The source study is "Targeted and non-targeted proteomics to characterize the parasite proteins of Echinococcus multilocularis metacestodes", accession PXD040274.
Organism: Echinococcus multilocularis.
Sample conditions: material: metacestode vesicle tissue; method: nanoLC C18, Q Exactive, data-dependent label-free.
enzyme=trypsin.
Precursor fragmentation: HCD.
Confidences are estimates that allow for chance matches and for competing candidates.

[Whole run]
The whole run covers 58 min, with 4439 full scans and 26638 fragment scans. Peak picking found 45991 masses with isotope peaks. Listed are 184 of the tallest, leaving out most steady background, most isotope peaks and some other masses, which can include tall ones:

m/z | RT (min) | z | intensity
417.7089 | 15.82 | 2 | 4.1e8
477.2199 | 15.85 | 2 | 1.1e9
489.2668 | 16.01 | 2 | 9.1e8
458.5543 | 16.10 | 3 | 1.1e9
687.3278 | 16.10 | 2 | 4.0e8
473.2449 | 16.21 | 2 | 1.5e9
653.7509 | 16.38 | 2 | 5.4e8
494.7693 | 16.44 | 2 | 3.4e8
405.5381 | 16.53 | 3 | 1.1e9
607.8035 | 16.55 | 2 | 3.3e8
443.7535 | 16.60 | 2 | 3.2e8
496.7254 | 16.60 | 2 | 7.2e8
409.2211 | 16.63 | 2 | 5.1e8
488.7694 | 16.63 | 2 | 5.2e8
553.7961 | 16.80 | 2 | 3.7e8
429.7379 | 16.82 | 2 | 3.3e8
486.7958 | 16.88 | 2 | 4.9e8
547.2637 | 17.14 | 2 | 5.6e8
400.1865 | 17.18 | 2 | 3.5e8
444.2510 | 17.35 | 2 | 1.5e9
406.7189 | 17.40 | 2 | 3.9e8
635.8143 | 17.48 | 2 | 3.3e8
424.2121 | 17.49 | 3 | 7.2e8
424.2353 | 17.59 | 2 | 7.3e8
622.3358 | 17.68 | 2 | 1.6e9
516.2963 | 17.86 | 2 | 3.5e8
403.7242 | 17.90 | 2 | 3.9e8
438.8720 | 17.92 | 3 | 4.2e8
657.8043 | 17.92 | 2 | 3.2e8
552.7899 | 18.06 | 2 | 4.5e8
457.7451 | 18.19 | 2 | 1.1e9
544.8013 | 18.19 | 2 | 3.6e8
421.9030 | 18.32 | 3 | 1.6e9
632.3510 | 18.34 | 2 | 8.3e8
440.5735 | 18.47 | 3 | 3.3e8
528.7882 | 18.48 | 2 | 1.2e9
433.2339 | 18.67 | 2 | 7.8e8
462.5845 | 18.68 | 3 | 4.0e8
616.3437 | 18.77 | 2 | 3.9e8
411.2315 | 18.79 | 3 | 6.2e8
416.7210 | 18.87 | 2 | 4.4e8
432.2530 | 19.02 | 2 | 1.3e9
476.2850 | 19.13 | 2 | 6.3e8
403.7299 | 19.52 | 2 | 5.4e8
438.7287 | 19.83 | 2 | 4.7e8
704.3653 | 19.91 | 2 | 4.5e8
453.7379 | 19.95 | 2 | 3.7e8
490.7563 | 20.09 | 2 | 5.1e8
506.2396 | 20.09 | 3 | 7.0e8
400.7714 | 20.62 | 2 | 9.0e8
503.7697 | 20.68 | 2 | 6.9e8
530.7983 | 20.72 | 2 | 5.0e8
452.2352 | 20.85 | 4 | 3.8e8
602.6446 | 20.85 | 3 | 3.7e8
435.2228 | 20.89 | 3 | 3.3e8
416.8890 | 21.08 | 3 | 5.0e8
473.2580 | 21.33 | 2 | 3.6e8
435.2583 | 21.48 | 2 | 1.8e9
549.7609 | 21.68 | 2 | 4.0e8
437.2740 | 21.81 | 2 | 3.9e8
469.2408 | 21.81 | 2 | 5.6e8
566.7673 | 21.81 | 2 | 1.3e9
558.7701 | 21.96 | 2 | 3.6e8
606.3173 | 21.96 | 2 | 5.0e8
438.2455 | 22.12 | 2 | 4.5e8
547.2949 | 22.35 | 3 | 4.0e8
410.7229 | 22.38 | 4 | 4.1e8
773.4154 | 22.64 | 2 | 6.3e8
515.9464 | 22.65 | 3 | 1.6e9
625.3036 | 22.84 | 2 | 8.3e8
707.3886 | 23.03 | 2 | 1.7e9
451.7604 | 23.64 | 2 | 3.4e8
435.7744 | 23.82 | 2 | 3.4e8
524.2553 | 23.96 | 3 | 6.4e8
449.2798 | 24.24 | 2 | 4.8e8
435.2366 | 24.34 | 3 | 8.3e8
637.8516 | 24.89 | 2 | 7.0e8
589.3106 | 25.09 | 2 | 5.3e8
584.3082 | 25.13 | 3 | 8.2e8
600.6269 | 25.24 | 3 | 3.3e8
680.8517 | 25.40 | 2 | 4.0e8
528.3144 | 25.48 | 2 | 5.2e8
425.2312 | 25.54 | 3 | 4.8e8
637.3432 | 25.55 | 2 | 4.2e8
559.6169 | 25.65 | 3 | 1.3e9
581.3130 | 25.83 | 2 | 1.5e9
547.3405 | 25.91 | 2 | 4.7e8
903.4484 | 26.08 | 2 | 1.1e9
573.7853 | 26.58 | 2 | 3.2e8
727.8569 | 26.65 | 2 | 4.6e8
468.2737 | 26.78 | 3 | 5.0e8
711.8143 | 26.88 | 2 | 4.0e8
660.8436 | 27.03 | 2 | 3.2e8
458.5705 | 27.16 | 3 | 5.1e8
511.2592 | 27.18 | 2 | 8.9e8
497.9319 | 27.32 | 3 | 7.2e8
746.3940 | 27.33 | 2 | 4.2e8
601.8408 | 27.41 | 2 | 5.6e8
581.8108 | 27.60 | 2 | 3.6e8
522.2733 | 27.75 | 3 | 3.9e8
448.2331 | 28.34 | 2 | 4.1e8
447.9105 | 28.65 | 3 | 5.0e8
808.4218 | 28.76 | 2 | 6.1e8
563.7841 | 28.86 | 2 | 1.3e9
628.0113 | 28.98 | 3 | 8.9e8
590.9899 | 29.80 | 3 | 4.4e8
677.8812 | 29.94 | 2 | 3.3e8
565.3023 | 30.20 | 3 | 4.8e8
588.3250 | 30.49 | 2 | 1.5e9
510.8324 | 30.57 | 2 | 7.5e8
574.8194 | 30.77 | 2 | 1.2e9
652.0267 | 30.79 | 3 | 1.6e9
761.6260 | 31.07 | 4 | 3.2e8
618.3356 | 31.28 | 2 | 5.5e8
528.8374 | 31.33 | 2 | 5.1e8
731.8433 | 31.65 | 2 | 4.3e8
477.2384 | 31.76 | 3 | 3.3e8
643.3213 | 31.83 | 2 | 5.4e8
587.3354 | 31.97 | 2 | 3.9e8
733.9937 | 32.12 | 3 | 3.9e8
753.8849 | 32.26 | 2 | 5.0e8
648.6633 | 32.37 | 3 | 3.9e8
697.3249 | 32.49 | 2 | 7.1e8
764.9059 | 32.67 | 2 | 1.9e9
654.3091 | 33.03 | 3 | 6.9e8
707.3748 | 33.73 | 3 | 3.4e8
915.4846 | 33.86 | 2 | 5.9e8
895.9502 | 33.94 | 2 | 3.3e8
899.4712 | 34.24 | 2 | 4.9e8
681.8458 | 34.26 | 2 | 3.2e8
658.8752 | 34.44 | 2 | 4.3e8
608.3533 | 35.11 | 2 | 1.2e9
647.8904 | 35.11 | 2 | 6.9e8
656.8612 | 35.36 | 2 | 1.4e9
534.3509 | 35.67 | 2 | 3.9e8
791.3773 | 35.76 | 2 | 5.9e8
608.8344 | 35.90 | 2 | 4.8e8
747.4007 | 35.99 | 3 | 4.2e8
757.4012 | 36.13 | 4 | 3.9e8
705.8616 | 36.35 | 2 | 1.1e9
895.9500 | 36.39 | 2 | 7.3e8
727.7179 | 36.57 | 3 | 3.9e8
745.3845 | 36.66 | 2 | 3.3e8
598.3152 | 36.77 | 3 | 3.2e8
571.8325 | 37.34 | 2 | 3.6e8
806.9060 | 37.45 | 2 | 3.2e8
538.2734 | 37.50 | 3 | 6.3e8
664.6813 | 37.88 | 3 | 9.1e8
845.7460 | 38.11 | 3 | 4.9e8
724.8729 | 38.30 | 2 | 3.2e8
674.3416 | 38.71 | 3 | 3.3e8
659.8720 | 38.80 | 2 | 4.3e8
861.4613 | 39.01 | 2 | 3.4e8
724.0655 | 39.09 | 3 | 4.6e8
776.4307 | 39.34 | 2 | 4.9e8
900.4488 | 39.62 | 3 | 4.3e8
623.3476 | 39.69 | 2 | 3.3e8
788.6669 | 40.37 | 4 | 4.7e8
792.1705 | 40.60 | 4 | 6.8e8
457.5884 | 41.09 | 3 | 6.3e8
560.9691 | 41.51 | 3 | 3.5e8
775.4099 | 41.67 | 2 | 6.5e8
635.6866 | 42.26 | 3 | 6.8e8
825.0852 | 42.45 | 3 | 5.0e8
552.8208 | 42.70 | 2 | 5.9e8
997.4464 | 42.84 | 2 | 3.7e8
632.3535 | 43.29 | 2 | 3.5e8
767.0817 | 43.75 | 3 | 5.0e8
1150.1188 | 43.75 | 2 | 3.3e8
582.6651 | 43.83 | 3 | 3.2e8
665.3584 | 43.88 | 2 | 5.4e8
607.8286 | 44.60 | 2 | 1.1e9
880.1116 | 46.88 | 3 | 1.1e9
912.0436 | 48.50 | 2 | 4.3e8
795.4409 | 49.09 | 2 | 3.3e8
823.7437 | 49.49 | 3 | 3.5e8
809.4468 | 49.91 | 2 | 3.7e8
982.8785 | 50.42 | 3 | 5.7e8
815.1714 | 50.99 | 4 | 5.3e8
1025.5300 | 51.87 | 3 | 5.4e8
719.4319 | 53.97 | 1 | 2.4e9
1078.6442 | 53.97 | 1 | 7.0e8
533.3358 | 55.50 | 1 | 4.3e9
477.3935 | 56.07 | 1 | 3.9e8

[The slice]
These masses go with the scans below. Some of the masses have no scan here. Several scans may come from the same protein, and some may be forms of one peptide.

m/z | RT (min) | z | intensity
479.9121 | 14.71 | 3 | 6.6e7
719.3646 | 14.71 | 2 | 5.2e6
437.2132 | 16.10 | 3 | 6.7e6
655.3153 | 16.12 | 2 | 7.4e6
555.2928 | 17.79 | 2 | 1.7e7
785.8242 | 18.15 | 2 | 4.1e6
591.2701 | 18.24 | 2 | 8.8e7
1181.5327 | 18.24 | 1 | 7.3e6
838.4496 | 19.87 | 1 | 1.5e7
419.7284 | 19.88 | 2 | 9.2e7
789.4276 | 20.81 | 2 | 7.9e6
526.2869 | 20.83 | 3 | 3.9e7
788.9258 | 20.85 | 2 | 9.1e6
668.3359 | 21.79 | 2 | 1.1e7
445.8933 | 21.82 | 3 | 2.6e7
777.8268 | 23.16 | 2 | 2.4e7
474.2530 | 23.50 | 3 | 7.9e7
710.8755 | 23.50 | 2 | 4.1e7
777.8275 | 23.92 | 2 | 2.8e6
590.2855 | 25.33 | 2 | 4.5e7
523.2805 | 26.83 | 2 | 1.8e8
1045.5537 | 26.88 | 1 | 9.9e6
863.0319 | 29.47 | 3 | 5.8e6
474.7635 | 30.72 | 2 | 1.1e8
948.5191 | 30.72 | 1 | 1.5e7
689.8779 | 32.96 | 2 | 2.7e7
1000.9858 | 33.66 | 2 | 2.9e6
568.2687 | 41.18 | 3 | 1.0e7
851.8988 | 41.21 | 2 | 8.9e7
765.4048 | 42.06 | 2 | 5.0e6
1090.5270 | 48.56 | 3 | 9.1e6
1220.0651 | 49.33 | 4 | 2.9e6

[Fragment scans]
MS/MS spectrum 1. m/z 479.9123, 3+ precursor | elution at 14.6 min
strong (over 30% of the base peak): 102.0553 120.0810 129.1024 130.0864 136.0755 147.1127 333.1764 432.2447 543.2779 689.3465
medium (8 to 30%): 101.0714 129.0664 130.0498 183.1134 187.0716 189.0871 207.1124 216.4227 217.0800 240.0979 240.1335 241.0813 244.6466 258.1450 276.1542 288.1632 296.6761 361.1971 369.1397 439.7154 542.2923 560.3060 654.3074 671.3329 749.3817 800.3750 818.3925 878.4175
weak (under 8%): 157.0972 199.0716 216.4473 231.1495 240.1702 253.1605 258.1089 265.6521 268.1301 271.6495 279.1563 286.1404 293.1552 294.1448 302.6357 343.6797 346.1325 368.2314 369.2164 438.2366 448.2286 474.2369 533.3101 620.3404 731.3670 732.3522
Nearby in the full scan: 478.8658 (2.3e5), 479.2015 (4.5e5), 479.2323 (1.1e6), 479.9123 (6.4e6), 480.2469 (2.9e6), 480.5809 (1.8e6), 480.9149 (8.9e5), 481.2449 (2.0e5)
Peptide: KKEFSEEQVGEK - secure
Interpreted peaks: immonium Q at 101.0714, immonium E at 102.0553, immonium F at 120.0810, b2++ at 129.1024, y1-NH3 at 130.0864, y1 at 147.1127, int. VG at 157.0972, int. GE at 187.0716, int. SE-CO at 189.0871, int. SE-H2O at 199.0716, int. SE at 217.0800, int. EQ-H2O at 240.0979, b2-NH3 at 240.1702, int. EQ at 258.1089, y2-H2O at 258.1450, int. VGE-H2O at 268.1301, y5-H2O++ at 271.6495, y2 at 276.1542, int. VGE at 286.1404, y3 at 333.1764, b3-H2O at 368.2314, b3-NH3 at 369.2164, y4 at 432.2447, b7++ at 439.7154, p-NH3+++ at 474.2369, b4 at 533.3101, y5-H2O at 542.2923, y5-NH3 at 543.2779, y5 at 560.3060, b5 at 620.3404, y6-H2O at 671.3329, y6 at 689.3465, b6-H2O at 731.3670, b6-NH3 at 732.3522, b6 at 749.3817, y7-H2O at 800.3750, y7 at 818.3925, b7 at 878.4175

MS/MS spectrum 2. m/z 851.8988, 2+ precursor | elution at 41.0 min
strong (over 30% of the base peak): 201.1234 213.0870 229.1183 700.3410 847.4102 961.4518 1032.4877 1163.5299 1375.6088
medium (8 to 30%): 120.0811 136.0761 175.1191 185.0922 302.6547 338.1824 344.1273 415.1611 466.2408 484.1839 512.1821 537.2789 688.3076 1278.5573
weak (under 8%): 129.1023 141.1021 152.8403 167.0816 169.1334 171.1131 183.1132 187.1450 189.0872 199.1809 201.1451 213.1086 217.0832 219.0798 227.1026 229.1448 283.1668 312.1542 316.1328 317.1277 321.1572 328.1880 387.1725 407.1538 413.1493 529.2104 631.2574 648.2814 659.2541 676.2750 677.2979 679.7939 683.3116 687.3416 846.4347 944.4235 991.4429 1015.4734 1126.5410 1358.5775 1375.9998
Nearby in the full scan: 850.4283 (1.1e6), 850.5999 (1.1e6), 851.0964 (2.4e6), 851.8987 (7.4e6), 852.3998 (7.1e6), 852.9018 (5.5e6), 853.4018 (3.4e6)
Peptide: DLVPDMANFYAQYR - secure
Interpreted peaks: immonium F at 120.0811, immonium Y at 136.0761, y1 at 175.1191, int. PD-CO at 185.0922, a2 at 201.1234, int. PD at 213.0870, b2 at 229.1183, int. VPD at 312.1542, int. MAN at 317.1277, y2-NH3 at 321.1572, b3 at 328.1880, y2 at 338.1824, int. PDM at 344.1273, int. PDMA at 415.1611, y3 at 466.2408, int. PDMAN at 529.2104, y4 at 537.2789, int. PDMANF at 676.2750, y11-NH3++ at 679.7939, y5-NH3 at 683.3116, y11++ at 688.3076, y5 at 700.3410, y6 at 847.4102, y7-NH3 at 944.4235, y7 at 961.4518, y8 at 1032.4877, y9 at 1163.5299, y10 at 1278.5573, y11-NH3 at 1358.5775, y11 at 1375.6088

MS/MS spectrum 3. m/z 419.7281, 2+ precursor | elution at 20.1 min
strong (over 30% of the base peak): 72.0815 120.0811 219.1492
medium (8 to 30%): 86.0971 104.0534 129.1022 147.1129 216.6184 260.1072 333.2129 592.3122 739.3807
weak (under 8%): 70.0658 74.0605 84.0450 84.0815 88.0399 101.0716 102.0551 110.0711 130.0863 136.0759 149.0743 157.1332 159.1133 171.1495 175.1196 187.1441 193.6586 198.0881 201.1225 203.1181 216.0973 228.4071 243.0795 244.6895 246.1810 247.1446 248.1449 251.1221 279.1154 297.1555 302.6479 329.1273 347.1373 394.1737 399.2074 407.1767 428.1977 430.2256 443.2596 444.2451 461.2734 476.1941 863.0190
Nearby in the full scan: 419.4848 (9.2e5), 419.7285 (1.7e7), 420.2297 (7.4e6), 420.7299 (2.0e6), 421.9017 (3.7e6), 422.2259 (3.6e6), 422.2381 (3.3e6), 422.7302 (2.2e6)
Peptide: VFMQSVK - secure
Interpreted peaks: immonium V at 72.0815, immonium Q-NH3 at 84.0450, immonium K-NH3 at 84.0815, immonium Q at 101.0716, immonium M at 104.0534, immonium F at 120.0811, y1-H2O at 129.1022, y1-NH3 at 130.0863, y1 at 147.1129, int. QS-H2O at 198.0881, int. QS at 216.0973, a2 at 219.1492, y2 at 246.1810, b2 at 247.1446, int. FM-CO at 251.1221, int. MQ at 260.1072, int. FM at 279.1154, int. MQS-H2O at 329.1273, y3 at 333.2129, int. MQS at 347.1373, int. FMQ at 407.1767, y4-H2O at 443.2596, y4-NH3 at 444.2451, y4 at 461.2734, y5 at 592.3122, y6 at 739.3807

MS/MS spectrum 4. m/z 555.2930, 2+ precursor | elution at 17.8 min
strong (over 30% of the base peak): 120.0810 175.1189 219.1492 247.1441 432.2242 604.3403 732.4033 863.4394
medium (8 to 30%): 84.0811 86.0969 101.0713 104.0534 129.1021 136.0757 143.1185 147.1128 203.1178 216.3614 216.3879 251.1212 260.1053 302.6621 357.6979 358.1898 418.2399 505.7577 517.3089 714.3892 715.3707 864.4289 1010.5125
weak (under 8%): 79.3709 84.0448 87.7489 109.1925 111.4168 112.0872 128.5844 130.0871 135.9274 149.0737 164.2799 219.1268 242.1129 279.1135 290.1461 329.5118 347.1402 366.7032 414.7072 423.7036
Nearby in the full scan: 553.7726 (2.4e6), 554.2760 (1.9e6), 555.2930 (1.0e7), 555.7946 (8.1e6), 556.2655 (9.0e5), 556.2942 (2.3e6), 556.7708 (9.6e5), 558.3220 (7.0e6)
Against scan 3, this peptide measures about 271.13 Da heavier. Shared peaks include scan 3's b2. Shifted by that mass: that scan's y1 to 418.2399 (y3 here), y2 to 517.3089 (y4 here), y3 to 604.3403 (y5 here), y4 to 732.4033 (y6 here), y5 to 863.4394 (y7 here).
Peptide: VFMQSVKDR - secure
Interpreted peaks: immonium Q-NH3 at 84.0448, immonium K-NH3 at 84.0811, immonium Q at 101.0713, immonium M at 104.0534, immonium R-NH3 at 112.0872, immonium F at 120.0810, y1 at 175.1189, a2 at 219.1492, b2 at 247.1441, int. FM-CO at 251.1212, int. MQ at 260.1053, int. FM at 279.1135, y2 at 290.1461, int. MQS at 347.1402, y6-H2O++ at 357.6979, y6-NH3++ at 358.1898, y6++ at 366.7032, y3 at 418.2399, y7++ at 432.2242, y8++ at 505.7577, y4 at 517.3089, y5 at 604.3403, y6-H2O at 714.3892, y6-NH3 at 715.3707, y6 at 732.4033, y7 at 863.4394, y8 at 1010.5125

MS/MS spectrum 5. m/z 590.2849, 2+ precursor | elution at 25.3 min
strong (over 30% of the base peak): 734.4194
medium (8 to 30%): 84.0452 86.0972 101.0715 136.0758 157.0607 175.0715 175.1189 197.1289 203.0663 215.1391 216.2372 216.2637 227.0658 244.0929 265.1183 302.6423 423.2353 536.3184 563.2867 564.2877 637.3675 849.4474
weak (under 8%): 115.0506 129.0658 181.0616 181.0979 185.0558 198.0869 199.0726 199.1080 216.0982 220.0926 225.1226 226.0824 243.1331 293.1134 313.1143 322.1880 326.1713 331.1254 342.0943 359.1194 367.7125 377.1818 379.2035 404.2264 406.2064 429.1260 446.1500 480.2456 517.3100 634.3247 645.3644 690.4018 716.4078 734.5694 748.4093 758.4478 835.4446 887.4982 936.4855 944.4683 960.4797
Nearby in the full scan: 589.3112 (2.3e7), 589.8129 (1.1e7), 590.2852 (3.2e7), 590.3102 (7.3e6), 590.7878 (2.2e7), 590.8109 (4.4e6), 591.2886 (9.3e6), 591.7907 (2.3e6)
Peptide: SDQDPTLTFR - secure
Interpreted peaks: immonium Q-NH3 at 84.0452, immonium L/I at 86.0972, immonium Q at 101.0715, a2 at 175.0715, y1 at 175.1189, int. PT-H2O at 181.0979, b2-H2O at 185.0558, int. TL-H2O at 197.1289, int. PT at 199.1080, b2 at 203.0663, int. TL at 215.1391, int. DQ-CO at 216.0982, int. DQ at 244.0929, b3-H2O at 313.1143, y2 at 322.1880, b3 at 331.1254, int. DQD at 359.1194, y6++ at 367.7125, y3-NH3 at 406.2064, y3 at 423.2353, b4-NH3 at 429.1260, b4 at 446.1500, y4 at 536.3184, y5 at 637.3675, y6-H2O at 716.4078, y6 at 734.4194, y7 at 849.4474, y8-NH3 at 960.4797

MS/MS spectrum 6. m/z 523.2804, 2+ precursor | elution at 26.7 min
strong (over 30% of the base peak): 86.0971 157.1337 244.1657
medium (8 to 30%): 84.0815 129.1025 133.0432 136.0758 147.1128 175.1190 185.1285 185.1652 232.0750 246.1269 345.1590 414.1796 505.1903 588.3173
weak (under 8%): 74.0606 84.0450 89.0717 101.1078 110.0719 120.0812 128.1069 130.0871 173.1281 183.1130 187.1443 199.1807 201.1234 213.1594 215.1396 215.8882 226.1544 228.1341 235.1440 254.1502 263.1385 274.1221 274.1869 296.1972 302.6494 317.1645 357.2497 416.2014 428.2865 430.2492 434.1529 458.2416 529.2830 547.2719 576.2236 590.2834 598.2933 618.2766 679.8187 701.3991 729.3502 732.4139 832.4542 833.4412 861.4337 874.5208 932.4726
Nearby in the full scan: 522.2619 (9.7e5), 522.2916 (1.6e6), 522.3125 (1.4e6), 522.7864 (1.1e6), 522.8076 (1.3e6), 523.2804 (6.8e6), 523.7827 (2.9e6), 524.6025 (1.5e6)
Peptide: LAC[+57.0215]LC[+57.0215]AIPK - secure
Interpreted peaks: immonium K-NH3 at 84.0815, immonium L/I at 86.0971, immonium K at 101.1078, y1-H2O at 129.1025, y1-NH3 at 130.0871, immonium C(cam) at 133.0432, y1 at 147.1128, a2 at 157.1337, b2 at 185.1285, y2-H2O at 226.1544, int. AC[+57.0215] at 232.0750, y2 at 244.1657, int. C[+57.0215]L-CO at 246.1269, int. C[+57.0215]L at 274.1221, a3 at 317.1645, b3 at 345.1590, y3 at 357.2497, y4 at 428.2865, a4 at 430.2492, int. C[+57.0215]LC[+57.0215] at 434.1529, b4 at 458.2416, int. AC[+57.0215]LC[+57.0215] at 505.1903, y5 at 588.3173, a5 at 590.2834, b5 at 618.2766, y6 at 701.3991, y7 at 861.4337, y8 at 932.4726

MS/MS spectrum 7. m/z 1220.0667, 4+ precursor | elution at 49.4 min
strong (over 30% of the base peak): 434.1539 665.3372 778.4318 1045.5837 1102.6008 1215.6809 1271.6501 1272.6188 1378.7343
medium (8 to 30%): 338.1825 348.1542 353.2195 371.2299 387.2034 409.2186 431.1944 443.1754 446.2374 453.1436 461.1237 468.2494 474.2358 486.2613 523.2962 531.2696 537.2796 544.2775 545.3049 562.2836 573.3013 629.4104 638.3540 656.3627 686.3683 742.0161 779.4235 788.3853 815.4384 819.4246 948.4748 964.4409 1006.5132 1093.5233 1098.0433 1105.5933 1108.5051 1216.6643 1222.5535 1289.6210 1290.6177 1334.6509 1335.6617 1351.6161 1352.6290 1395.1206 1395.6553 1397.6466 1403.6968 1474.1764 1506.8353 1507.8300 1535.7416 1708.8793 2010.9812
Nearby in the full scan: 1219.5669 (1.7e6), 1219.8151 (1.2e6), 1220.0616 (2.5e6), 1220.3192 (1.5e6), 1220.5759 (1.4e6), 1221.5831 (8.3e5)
Peptide: EKIDGLYEC[+57.0215]ILC[+57.0215]LC[+57.0215]C[+57.0215]SASC[+57.0215]PSYWWNSDKYLGPAVLQQAYR as its M+3 isotope - secure
Interpreted peaks: y2 at 338.1825, int. PSY at 348.1542, b3-H2O at 353.2195, b3 at 371.2299, int. C[+57.0215]IL at 387.2034, y3 at 409.2186, int. C[+57.0215]LC[+57.0215] at 434.1539, int. YEC[+57.0215] at 453.1436, b4-H2O at 468.2494, b4 at 486.2613, y9++ at 523.2962, y4 at 537.2796, b6-H2O at 638.3540, b6 at 656.3627, y5 at 665.3372, y6 at 778.4318, b7 at 819.4246, b8 at 948.4748, b15++ at 964.4409, y9 at 1045.5837, y18++ at 1098.0433, y10 at 1102.6008, b9 at 1108.5051, y11 at 1215.6809, y21++ at 1271.6501, b11 at 1334.6509, b11 13C at 1335.6617, y33+++ at 1352.6290, y12 at 1378.7343, y25++ at 1474.1764, y13 at 1506.8353, y13 13C at 1507.8300, y15 at 1708.8793

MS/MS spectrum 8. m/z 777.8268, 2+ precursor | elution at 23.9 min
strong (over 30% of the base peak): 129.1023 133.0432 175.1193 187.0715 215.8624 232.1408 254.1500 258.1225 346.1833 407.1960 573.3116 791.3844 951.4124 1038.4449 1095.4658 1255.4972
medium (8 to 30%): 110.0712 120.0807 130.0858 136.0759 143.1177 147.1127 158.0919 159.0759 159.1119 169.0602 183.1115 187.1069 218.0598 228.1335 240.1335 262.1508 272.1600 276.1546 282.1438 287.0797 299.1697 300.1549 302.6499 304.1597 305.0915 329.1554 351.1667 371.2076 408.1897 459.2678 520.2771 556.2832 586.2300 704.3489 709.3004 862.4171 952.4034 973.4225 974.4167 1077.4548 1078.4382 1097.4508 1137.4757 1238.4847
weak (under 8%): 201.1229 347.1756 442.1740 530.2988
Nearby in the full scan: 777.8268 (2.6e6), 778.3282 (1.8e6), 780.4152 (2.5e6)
Peptide: EGIC[+57.0215]GSC[+57.0215]SMNINGR - secure
Interpreted peaks: immonium C(cam) at 133.0432, y1-NH3 at 158.0919, a2 at 159.0759, b2-H2O at 169.0602, y1 at 175.1193, b2 at 187.0715, int. C[+57.0215]G at 218.0598, int. NI at 228.1335, y2 at 232.1408, a3 at 272.1600, b3-H2O at 282.1438, int. C[+57.0215]GS-H2O at 287.0797, b3 at 300.1549, int. C[+57.0215]GS at 305.0915, y3-NH3 at 329.1554, y3 at 346.1833, b4-H2O at 442.1740, y4 at 459.2678, y5-NH3 at 556.2832, y5 at 573.3116, b6-H2O at 586.2300, y6 at 704.3489, y7 at 791.3844, y8 at 951.4124, y9 at 1038.4449, y10-H2O at 1077.4548, y10-NH3 at 1078.4382, y10 at 1095.4658, y11 at 1255.4972

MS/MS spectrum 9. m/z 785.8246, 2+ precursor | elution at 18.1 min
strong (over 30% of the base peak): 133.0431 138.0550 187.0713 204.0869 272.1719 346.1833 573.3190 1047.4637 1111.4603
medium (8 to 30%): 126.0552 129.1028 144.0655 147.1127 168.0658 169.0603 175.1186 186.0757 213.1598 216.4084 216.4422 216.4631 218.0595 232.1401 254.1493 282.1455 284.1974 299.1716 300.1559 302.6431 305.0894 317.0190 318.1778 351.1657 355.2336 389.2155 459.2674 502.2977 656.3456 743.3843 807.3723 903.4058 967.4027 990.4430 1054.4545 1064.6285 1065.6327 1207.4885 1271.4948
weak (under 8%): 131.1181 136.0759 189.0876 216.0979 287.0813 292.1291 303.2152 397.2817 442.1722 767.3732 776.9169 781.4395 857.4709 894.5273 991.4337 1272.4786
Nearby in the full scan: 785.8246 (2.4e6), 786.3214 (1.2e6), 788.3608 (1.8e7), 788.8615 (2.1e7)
Against scan 8, this peptide measures about 16.00 Da heavier. Shared peaks include that scan's b2, b3, y1, y2, y3 and y4. Shifted by that mass: that scan's y7 to 807.3723, y8 to 967.4027, y10 to 1111.4603, y11 to 1271.4948.
Peptide: EGIC[+57.0215]GSC[+57.0215]SM[+15.9949]NINGR - secure
Interpreted peaks: immonium C(cam) at 133.0431, b2-H2O at 169.0603, y1 at 175.1186, b2 at 187.0713, y2 at 232.1401, b3-H2O at 282.1455, int. C[+57.0215]GS-H2O at 287.0813, b3 at 300.1559, int. C[+57.0215]GS at 305.0894, y3 at 346.1833, b4-H2O at 442.1722, y4 at 459.2674, y6-CH4SO at 656.3456, y7-CH4SO at 743.3843, y7 at 807.3723, y8-CH4SO at 903.4058, y8 at 967.4027, y9-CH4SO at 990.4430, y10-CH4SO at 1047.4637, y10 at 1111.4603, y11-CH4SO at 1207.4885, y11 at 1271.4948

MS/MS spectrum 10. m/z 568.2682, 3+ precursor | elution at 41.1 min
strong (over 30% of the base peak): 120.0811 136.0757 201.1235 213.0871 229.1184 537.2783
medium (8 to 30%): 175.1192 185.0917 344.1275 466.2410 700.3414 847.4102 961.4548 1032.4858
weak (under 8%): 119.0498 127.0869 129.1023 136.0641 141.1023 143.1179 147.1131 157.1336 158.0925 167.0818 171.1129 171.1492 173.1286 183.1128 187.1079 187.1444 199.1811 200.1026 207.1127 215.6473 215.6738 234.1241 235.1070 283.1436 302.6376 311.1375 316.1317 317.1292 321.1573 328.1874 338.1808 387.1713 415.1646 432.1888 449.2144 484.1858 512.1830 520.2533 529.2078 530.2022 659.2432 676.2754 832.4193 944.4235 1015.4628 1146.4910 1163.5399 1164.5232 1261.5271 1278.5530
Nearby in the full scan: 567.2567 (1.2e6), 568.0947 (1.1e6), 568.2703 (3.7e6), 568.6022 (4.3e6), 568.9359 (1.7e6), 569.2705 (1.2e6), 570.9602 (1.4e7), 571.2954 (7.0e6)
The same neutral mass as scan 2, in a different charge state and at about the same time. The peaks in common include that scan's y3, y4, y5, y6, y7, y8, y9 and y10.
Peptide: DLVPDMANFYAQYR - secure
Interpreted peaks: immonium F at 120.0811, immonium Y at 136.0757, y1-NH3 at 158.0925, y1 at 175.1192, int. PD-CO at 185.0917, int. AQ at 200.1026, a2 at 201.1235, int. YA-CO at 207.1127, int. PD at 213.0871, b2 at 229.1184, int. YA at 235.1070, int. FY-CO at 283.1436, int. FY at 311.1375, int. MAN at 317.1292, y2-NH3 at 321.1573, b3 at 328.1874, y2 at 338.1808, int. PDM at 344.1275, int. PDMA at 415.1646, y3-NH3 at 449.2144, y3 at 466.2410, y4-NH3 at 520.2533, int. PDMAN at 529.2078, y4 at 537.2783, int. PDMANF at 676.2754, y5 at 700.3414, y6 at 847.4102, y7-NH3 at 944.4235, y7 at 961.4548, y8-NH3 at 1015.4628, y8 at 1032.4858, y9 at 1163.5399, y10-NH3 at 1261.5271, y10 at 1278.5530

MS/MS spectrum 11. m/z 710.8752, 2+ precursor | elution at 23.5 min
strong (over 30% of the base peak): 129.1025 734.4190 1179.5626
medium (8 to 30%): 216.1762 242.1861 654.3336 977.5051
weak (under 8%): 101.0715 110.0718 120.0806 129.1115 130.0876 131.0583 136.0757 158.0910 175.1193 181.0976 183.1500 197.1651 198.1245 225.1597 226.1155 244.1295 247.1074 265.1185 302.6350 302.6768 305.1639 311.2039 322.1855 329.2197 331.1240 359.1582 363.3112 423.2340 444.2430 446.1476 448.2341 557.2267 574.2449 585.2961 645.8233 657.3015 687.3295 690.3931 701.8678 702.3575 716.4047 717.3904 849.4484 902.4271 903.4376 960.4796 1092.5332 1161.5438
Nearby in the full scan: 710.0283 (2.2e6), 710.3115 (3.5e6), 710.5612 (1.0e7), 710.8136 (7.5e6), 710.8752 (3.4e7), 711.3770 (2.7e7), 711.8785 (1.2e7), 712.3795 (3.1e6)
Against scan 5, this peptide measures about 241.18 Da heavier. The peaks in common include scan 5's y1, y2, y3, y6 and y7. Shifted by that mass: scan 5's b2 to 444.2430 (b4 here), b4 to 687.3295 (b6 here).
Peptide: IKSDQDPTLTFR - secure
Interpreted peaks: immonium Q at 101.0715, immonium F at 120.0806, y1-NH3 at 158.0910, y1 at 175.1193, b2-NH3 at 225.1597, b2 at 242.1861, y2-NH3 at 305.1639, b3-H2O at 311.2039, y2 at 322.1855, b3 at 329.2197, int. SDQ at 331.1240, y3 at 423.2340, b4 at 444.2430, y11-NH3++ at 645.8233, y11++ at 654.3336, b6 at 687.3295, p-H2O++ at 701.8678, p-NH3++ at 702.3575, y6-H2O at 716.4047, y6-NH3 at 717.3904, y6 at 734.4190, y7 at 849.4484, y8-NH3 at 960.4796, y8 at 977.5051, y9 at 1092.5332, y10-H2O at 1161.5438, y10 at 1179.5626

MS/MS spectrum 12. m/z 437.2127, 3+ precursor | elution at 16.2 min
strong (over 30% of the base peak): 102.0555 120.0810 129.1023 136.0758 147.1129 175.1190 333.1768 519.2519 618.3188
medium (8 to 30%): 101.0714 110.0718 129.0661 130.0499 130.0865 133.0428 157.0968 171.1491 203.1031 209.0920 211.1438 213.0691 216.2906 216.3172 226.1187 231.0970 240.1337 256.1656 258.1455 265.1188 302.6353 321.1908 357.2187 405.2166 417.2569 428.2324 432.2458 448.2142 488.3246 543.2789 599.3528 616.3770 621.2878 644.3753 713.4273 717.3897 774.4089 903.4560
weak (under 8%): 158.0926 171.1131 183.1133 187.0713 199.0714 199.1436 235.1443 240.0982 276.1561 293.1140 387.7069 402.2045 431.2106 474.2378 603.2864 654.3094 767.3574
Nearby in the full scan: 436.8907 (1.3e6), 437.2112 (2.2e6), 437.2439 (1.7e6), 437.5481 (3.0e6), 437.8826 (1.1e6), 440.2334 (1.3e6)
Relative to scan 1, this peptide measures about 128.10 Da lighter. Recurring here: scan 1's y1, y2, y3 and y4. Moved by the same mass: that scan's b4 to 405.2166 (b3 here), b6 to 621.2878 (b5 here).
Peptide: KEFSEEQVGEK - secure
Interpreted peaks: immonium Q at 101.0714, immonium E at 102.0555, immonium F at 120.0810, y1-H2O at 129.1023, y1-NH3 at 130.0865, y1 at 147.1129, b2-H2O at 240.1337, b2 at 258.1455, y2 at 276.1561, b5-NH3++ at 302.6353, y3 at 333.1768, b3 at 405.2166, p-H2O+++ at 431.2106, y4 at 432.2458, b4-H2O at 474.2378, y5-NH3 at 543.2789, b5 at 621.2878

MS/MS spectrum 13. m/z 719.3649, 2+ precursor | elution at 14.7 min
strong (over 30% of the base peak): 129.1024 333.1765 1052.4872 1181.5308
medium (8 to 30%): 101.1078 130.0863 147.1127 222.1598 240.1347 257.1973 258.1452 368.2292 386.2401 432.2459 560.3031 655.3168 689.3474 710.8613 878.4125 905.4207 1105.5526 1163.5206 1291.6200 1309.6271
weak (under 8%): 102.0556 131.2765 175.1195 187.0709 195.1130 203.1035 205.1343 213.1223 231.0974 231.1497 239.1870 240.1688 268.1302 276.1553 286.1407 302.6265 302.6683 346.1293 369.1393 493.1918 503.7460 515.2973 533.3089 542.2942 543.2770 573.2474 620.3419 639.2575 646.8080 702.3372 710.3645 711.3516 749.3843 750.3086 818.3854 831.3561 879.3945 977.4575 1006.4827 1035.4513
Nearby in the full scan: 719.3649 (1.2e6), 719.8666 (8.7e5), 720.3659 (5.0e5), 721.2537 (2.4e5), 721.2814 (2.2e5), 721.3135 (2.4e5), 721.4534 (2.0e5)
Same neutral mass as scan 1, at another charge and at about the same time. The peaks in common include that scan's b6, y1, y2, y3, y4, y5, y6 and y7.
Peptide: KKEFSEEQVGEK - secure
Interpreted peaks: a1 at 101.1078, immonium E at 102.0556, y1-H2O at 129.1024, y1-NH3 at 130.0863, y1 at 147.1127, int. GE at 187.0709, b2-H2O at 239.1870, b2-NH3 at 240.1688, b2 at 257.1973, y2-H2O at 258.1452, int. VGE-H2O at 268.1302, y2 at 276.1553, int. VGE at 286.1407, y3 at 333.1765, b3-H2O at 368.2292, b3 at 386.2401, y4 at 432.2459, int. EFSE at 493.1918, b8++ at 503.7460, b4-H2O at 515.2973, b4 at 533.3089, y5-H2O at 542.2942, y5-NH3 at 543.2770, y5 at 560.3031, b5 at 620.3419, y11-NH3++ at 646.8080, y11++ at 655.3168, y6 at 689.3474, p-H2O++ at 710.3645, b6 at 749.3843, y7 at 818.3854, y8 at 905.4207, b8 at 1006.4827, y9 at 1052.4872, b9 at 1105.5526, y10-H2O at 1163.5206, y10 at 1181.5308, b11 at 1291.6200, y11 at 1309.6271

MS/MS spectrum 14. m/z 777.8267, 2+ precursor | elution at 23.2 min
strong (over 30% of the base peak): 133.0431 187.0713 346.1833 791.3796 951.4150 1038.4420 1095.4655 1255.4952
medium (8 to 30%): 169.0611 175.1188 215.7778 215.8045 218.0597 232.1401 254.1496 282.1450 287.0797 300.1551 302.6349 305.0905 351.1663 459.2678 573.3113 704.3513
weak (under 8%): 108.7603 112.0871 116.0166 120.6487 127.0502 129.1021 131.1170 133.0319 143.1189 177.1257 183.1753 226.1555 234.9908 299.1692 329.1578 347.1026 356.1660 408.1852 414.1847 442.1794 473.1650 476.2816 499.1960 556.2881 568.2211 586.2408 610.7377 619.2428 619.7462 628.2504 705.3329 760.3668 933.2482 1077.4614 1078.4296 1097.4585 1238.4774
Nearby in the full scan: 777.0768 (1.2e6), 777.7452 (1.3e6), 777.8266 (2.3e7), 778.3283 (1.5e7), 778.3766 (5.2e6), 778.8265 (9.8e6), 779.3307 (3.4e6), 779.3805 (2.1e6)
The same precursor as scan 8. The peaks in common include that scan's y4, y5, y6, y7, y8, y9, y10 and y11.
Peptide: EGIC[+57.0215]GSC[+57.0215]SMNINGR - secure
Interpreted peaks: immonium R-NH3 at 112.0871, immonium C(cam) at 133.0431, b2-H2O at 169.0611, y1 at 175.1188, b2 at 187.0713, int. C[+57.0215]G at 218.0597, y2 at 232.1401, b3-H2O at 282.1450, int. C[+57.0215]GS-H2O at 287.0797, b3 at 300.1551, int. C[+57.0215]GS at 305.0905, y3-NH3 at 329.1578, y3 at 346.1833, b4-H2O at 442.1794, y4 at 459.2678, b5-H2O at 499.1960, y5-NH3 at 556.2881, y5 at 573.3113, y11-H2O++ at 619.2428, y11-H2O++ 13C at 619.7462, y11++ at 628.2504, y6 at 704.3513, y7 at 791.3796, y8 at 951.4150, y9 at 1038.4420, y10-H2O at 1077.4614, y10-NH3 at 1078.4296, y10 at 1095.4655, y11-NH3 at 1238.4774, y11 at 1255.4952

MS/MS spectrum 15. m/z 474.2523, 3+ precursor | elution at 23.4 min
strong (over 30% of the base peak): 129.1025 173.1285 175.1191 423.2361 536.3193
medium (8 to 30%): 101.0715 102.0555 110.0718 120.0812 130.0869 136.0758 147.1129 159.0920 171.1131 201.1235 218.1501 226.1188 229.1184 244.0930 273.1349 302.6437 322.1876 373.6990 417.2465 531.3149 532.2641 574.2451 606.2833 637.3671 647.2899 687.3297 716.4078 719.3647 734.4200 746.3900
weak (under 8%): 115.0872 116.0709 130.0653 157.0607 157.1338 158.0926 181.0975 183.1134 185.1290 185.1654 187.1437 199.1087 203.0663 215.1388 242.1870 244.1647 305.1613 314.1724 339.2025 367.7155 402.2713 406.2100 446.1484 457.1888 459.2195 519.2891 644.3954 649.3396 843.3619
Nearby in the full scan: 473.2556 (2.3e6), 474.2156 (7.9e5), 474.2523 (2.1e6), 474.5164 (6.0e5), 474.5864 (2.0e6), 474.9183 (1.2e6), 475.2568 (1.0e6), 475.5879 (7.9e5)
The same neutral mass as scan 11, at another charge and at about the same time. Shared peaks include that scan's b2, b6, y1, y2, y3 and y6.
Peptide: IKSDQDPTLTFR - secure
Interpreted peaks: immonium Q at 101.0715, immonium F at 120.0812, y1-NH3 at 158.0926, y1 at 175.1191, b2 at 242.1870, y2-NH3 at 305.1613, y2 at 322.1876, y6++ at 367.7155, y3-NH3 at 406.2100, y3 at 423.2361, int. KSDQ at 459.2195, y4-NH3 at 519.2891, y4 at 536.3193, y5 at 637.3671, b6 at 687.3297, y6-H2O at 716.4078, y6 at 734.4200

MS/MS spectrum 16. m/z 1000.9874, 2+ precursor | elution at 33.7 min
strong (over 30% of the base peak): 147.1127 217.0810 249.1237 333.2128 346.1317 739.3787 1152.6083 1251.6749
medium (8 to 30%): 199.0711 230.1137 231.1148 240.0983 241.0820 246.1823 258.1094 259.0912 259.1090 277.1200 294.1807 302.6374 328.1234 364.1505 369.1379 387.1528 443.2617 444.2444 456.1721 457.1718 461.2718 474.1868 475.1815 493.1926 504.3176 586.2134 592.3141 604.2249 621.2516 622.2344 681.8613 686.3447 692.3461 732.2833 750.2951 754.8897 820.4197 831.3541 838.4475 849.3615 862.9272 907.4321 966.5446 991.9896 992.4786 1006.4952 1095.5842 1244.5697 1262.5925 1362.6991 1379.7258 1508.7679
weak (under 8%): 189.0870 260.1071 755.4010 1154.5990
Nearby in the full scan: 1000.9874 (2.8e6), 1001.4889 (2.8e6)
Compared with scan 3, the neutral mass is about 1162.52 Da heavier. Shared peaks include scan 3's y1, y2, y3, y4, y5 and y6.
Peptide: EFSEEQVGEKVFMQSVK - secure
Interpreted peaks: y1 at 147.1127, int. SE-CO at 189.0870, int. SE-H2O at 199.0711, int. SE at 217.0810, int. EQ-CO at 230.1137, int. EQ-H2O at 240.0983, int. EE-H2O at 241.0820, y2 at 246.1823, a2 at 249.1237, int. EQ at 258.1094, int. EE at 259.0912, b2-H2O at 259.1090, int. MQ at 260.1071, b2 at 277.1200, y3 at 333.2128, b3 at 364.1505, int. EEQ-H2O at 369.1379, int. EEQ at 387.1528, y4-H2O at 443.2617, y4-NH3 at 444.2444, y4 at 461.2718, b4-H2O at 475.1815, b4 at 493.1926, y5 at 592.3141, b5-H2O at 604.2249, b5 at 622.2344, y12-NH3++ at 681.8613, b6-H2O at 732.2833, y6 at 739.3787, b6 at 750.2951, y13++ at 754.8897, b7-H2O at 831.3541, y7 at 838.4475, b7 at 849.3615, y15++ at 862.9272, y8 at 966.5446, p-NH3++ at 992.4786, y9 at 1095.5842, y10 at 1152.6083, b11-H2O at 1244.5697, y11 at 1251.6749, b11 at 1262.5925, y12-NH3 at 1362.6991, y12 at 1379.7258, y13 at 1508.7679

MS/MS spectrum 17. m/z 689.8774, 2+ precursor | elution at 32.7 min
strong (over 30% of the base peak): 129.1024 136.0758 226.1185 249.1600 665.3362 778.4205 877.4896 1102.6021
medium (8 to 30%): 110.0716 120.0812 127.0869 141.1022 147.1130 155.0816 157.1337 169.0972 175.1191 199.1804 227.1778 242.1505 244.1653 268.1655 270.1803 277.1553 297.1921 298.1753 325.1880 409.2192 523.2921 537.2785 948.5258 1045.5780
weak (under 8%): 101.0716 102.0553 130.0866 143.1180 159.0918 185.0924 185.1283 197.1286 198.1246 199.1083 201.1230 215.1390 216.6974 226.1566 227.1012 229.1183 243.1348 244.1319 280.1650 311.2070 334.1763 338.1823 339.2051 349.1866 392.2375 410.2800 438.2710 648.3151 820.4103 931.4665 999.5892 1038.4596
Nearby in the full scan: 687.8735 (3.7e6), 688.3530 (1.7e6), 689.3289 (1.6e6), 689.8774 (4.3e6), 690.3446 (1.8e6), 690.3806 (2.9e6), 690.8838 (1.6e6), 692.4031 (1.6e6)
Peptide: YLGPAVLQQAYR - secure
Interpreted peaks: immonium Q at 101.0716, int. GP-CO at 127.0869, immonium Y at 136.0758, int. PA-CO at 141.1022, int. GP at 155.0816, int. PA at 169.0972, y1 at 175.1191, int. GPA at 226.1185, int. LQ at 242.1505, a2 at 249.1600, int. LGP at 268.1655, b2 at 277.1553, int. GPAV at 325.1880, b3 at 334.1763, y2 at 338.1823, int. LGPA at 339.2051, y3 at 409.2192, y9++ at 523.2921, y4 at 537.2785, y5-NH3 at 648.3151, y5 at 665.3362, y6 at 778.4205, y7 at 877.4896, y8 at 948.5258, y9 at 1045.5780, y10 at 1102.6021

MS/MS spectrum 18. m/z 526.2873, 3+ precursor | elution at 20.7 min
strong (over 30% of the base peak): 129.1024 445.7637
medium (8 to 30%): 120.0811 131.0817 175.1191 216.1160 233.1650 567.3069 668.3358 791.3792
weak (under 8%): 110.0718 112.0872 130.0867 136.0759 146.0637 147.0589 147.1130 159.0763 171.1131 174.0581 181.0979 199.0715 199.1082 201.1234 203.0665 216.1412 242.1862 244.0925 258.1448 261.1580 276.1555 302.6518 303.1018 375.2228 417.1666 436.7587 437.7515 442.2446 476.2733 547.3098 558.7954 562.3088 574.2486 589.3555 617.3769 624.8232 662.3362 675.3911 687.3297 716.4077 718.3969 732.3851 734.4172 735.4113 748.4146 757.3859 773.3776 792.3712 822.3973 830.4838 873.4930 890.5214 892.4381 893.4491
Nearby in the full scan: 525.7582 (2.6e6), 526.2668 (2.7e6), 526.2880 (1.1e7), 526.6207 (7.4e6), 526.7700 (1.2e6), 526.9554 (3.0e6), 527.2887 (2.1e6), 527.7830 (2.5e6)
Against scan 11, the neutral mass is about 156.10 Da heavier. The peaks in common include that scan's b2, b6 and y1. Moved by the same mass, divided by the ion's charge: scan 11's y6 to 890.5214 (y7 here), y11++ to 732.3851 (y12++ here).
Peptide: IKSDQDPTLTFRR - secure
Interpreted peaks: immonium R-NH3 at 112.0872, immonium F at 120.0811, y1 at 175.1191, b2 at 242.1862, y7-H2O++ at 436.7587, y7++ at 445.7637, y9-NH3++ at 558.7954, y4-NH3 at 562.3088, y9++ at 567.3069, y10++ at 624.8232, y11++ at 668.3358, y5-NH3 at 675.3911, b6 at 687.3297, int. PTLTFR at 716.4077, y12++ at 732.3851, y7-NH3 at 873.4930, y7 at 890.5214

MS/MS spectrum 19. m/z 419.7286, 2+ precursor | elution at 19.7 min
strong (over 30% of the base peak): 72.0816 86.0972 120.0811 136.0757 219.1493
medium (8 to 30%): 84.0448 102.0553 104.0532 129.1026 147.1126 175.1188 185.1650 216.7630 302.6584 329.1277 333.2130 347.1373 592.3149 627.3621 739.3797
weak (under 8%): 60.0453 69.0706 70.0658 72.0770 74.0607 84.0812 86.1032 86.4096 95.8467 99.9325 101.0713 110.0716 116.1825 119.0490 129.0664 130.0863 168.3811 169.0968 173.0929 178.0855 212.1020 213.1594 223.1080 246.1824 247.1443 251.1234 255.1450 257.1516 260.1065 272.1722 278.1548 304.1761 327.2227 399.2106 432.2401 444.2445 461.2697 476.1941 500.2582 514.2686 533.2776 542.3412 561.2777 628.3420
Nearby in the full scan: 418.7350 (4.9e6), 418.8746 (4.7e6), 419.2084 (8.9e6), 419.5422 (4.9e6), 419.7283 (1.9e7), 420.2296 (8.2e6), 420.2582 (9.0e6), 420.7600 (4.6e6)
The same precursor as scan 3 and at about the same time. Recurring here: scan 3's b2, y1, y2, y3, y4, y5 and y6.
Peptide: VFMQSVK - secure
Interpreted peaks: immonium S at 60.0453, immonium V at 72.0816, immonium Q-NH3 at 84.0448, immonium K-NH3 at 84.0812, immonium Q at 101.0713, immonium M at 104.0532, immonium F at 120.0811, y1-H2O at 129.1026, y1-NH3 at 130.0863, y1 at 147.1126, a2 at 219.1493, y2 at 246.1824, b2 at 247.1443, int. MQ at 260.1065, int. MQS-H2O at 329.1277, y3 at 333.2130, int. MQS at 347.1373, y4-NH3 at 444.2445, y4 at 461.2697, y5 at 592.3149, y6 at 739.3797

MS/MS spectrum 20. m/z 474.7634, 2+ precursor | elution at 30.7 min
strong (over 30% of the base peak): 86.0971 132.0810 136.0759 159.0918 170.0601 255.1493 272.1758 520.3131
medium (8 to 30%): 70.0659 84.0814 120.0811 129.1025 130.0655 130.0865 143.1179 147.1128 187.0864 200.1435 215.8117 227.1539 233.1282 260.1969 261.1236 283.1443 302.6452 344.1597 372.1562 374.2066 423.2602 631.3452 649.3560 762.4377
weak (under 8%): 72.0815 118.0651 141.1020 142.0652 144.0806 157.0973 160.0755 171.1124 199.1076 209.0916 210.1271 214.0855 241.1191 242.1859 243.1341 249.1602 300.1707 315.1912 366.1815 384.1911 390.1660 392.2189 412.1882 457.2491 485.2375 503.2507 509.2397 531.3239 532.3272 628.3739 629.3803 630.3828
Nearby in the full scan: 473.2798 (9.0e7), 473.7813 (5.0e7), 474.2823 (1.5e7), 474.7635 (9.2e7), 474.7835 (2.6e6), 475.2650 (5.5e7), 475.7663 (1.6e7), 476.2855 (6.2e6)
Peptide: WIEPYLK - secure
Interpreted peaks: immonium P at 70.0659, immonium K-NH3 at 84.0814, immonium L/I at 86.0971, y1-H2O at 129.1025, y1-NH3 at 130.0865, immonium Y at 136.0759, y1 at 147.1128, immonium W at 159.0918, int. PY-CO at 233.1282, y2-H2O at 242.1859, int. IE at 243.1341, y2 at 260.1969, int. PY at 261.1236, a2 at 272.1758, b2 at 300.1707, int. EPY-H2O at 372.1562, int. PYL at 374.2066, int. EPY at 390.1660, y3 at 423.2602, int. IEPY at 503.2507, y4 at 520.3131, y5-H2O at 631.3452, y5 at 649.3560, y6 at 762.4377

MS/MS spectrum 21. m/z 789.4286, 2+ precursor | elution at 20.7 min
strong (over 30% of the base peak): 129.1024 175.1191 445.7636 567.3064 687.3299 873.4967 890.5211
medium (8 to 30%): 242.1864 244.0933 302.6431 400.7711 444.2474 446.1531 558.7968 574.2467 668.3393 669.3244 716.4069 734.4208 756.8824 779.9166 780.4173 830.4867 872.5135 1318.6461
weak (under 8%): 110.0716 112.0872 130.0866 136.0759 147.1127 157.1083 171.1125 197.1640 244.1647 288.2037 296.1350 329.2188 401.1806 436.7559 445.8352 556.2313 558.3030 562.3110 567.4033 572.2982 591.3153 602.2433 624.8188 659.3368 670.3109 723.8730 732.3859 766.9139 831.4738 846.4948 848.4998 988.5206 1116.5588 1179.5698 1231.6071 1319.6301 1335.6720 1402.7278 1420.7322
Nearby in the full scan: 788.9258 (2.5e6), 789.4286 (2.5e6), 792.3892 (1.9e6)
Peptide: IKSDQDPTLTFRR as its M+1 isotope - secure
Interpreted peaks: immonium R-NH3 at 112.0872, y1-H2O at 157.1083, y1 at 175.1191, b2 at 242.1864, int. DQ at 244.0933, b3 at 329.2188, y7-H2O++ at 436.7559, b4 at 444.2474, y7++ at 445.7636, int. SDQD at 446.1531, y9-H2O++ at 558.3030, y9-NH3++ at 558.7968, y4-NH3 at 562.3110, y9++ at 567.3064, b5 at 572.2982, y10++ at 624.8188, y11-H2O++ at 659.3368, y11++ at 668.3393, b6-H2O at 669.3244, b6-NH3 at 670.3109, b6 at 687.3299, int. PTLTFR at 716.4069, y12-NH3++ at 723.8730, y12++ at 732.3859, p-H2O++ at 779.9166, p-NH3++ at 780.4173, y7-H2O at 872.5135, y7-NH3 at 873.4967, y7 at 890.5211, y8-NH3 at 988.5206, y10-NH3 at 1231.6071, y11-NH3 at 1318.6461, y11 at 1335.6720, b12 at 1402.7278

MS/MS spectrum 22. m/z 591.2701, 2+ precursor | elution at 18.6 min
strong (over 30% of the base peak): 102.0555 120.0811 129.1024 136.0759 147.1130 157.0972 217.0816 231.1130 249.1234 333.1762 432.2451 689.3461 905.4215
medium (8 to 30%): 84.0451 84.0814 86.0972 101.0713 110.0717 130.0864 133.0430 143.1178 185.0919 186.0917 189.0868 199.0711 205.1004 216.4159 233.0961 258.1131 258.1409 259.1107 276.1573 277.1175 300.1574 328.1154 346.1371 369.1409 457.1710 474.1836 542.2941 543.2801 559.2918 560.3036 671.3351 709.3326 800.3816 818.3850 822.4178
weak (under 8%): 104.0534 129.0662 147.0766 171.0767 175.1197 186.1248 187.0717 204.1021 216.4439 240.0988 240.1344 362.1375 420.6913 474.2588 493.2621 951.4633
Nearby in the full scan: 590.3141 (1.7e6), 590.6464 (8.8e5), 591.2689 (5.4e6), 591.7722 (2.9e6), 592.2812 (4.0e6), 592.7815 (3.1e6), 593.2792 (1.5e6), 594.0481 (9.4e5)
Relative to scan 12, the neutral mass is about 128.09 Da lighter. Shared peaks include scan 12's y1, y2, y3 and y4. Shifted by that mass: that scan's b3 to 277.1175 (b2 here).
Peptide: EFSEEQVGEK - secure
Interpreted peaks: immonium E-H2O at 84.0451, immonium K-NH3 at 84.0814, immonium Q at 101.0713, a1 at 102.0555, immonium F at 120.0811, y1-H2O at 129.1024, y1-NH3 at 130.0864, y1 at 147.1130, int. VG at 157.0972, int. GE at 187.0717, int. SE-CO at 189.0868, int. SE-H2O at 199.0711, int. SE at 217.0816, a2 at 249.1234, b2-H2O at 259.1107, y2 at 276.1573, b2 at 277.1175, y3 at 333.1762, b3-H2O at 346.1371, y4 at 432.2451, int. SEEQ at 474.1836, y5-H2O at 542.2941, y5-NH3 at 543.2801, y5 at 560.3036, y6-H2O at 671.3351, y6 at 689.3461, y7-H2O at 800.3816, y7 at 818.3850, y8 at 905.4215

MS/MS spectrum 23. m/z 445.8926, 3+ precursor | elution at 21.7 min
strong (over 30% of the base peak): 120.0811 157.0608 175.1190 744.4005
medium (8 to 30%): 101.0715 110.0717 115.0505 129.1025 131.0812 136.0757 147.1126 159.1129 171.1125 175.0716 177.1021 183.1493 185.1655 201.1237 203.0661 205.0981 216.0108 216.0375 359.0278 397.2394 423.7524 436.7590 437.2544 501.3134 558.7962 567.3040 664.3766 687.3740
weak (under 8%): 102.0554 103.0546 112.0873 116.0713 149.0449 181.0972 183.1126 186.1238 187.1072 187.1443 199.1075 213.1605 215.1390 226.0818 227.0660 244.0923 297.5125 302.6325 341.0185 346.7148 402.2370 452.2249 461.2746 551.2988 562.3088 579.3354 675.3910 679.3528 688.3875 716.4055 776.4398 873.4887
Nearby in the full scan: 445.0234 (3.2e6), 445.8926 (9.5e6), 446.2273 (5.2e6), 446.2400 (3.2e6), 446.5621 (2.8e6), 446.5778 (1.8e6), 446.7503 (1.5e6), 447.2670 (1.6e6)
Compared with scan 5, this peptide measures about 156.10 Da heavier. The peaks in common include that scan's b2 and y1. Shifted by that mass: scan 5's y3 to 579.3354 (y4 here).
Peptide: SDQDPTLTFRR - secure
Interpreted peaks: immonium Q at 101.0715, immonium R-NH3 at 112.0873, immonium F at 120.0811, a2 at 175.0716, y1 at 175.1190, b2 at 203.0661, y5++ at 346.7148, y6++ at 397.2394, y7-H2O++ at 436.7590, y7-NH3++ at 437.2544, y9-NH3++ at 558.7962, y4-NH3 at 562.3088, y9++ at 567.3040, y4 at 579.3354, y5-NH3 at 675.3910, int. PTLTFR at 716.4055, y6-NH3 at 776.4398, y7-NH3 at 873.4887

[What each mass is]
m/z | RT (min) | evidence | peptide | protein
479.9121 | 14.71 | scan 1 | KKEFSEEQVGEK | SDHB1
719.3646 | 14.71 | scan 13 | KKEFSEEQVGEK | SDHB1
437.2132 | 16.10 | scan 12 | KEFSEEQVGEK | SDHB1
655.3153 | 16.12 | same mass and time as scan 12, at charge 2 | KEFSEEQVGEK | SDHB1
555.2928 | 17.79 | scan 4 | VFMQSVKDR | SDHB1
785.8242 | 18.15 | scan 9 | EGIC[+57.0215]GSC[+57.0215]SM[+15.9949]NINGR | SDHB1
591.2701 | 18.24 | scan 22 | EFSEEQVGEK | SDHB1
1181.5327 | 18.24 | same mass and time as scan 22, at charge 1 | EFSEEQVGEK | SDHB1
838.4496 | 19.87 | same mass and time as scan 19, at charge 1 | VFMQSVK | SDHB1
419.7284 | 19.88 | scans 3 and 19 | VFMQSVK | SDHB1
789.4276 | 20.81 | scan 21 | IKSDQDPTLTFRR as its M+1 isotope | SDHB1
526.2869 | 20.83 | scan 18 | IKSDQDPTLTFRR | SDHB1
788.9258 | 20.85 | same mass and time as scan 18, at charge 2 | IKSDQDPTLTFRR | SDHB1
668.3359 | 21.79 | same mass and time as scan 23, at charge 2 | SDQDPTLTFRR | SDHB1
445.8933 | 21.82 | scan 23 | SDQDPTLTFRR | SDHB1
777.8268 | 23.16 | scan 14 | EGIC[+57.0215]GSC[+57.0215]SMNINGR | SDHB1
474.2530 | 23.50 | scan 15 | IKSDQDPTLTFR | SDHB1
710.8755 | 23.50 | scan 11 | IKSDQDPTLTFR | SDHB1
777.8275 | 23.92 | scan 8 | EGIC[+57.0215]GSC[+57.0215]SMNINGR | SDHB1
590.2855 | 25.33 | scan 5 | SDQDPTLTFR | SDHB1
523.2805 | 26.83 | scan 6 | LAC[+57.0215]LC[+57.0215]AIPK | SDHB1
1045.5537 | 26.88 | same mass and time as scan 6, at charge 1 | LAC[+57.0215]LC[+57.0215]AIPK | SDHB1
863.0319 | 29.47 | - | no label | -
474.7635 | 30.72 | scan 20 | WIEPYLK | SDHB1
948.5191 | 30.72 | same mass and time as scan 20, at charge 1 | WIEPYLK | SDHB1
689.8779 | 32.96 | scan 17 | YLGPAVLQQAYR | SDHB1
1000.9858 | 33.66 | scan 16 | EFSEEQVGEKVFMQSVK | SDHB1
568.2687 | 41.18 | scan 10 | DLVPDMANFYAQYR | SDHB1
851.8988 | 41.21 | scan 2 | DLVPDMANFYAQYR | SDHB1
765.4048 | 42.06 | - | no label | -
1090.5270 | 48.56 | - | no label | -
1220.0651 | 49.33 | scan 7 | EKIDGLYEC[+57.0215]ILC[+57.0215]LC[+57.0215]C[+57.0215]SASC[+57.0215]PSYWWNSDKYLGPAVLQQAYR as its M+3 isotope | SDHB1

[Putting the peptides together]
- Scans 1, 2, 3, 4, 5, 6, 7, 8, 9, 10, 11, 12, 13, 14, 15, 16, 17, 18, 19, 20, 21, 22 and 23: 16 peptides of Succinate dehydrogenase [ubiquinone] iron-sulfur subunit, mitochondrial (SDHB1, A0A1Z4EAX0). These scans cover residues 58-70, 74-87, 90-98 and 116-197 of its 272 residues.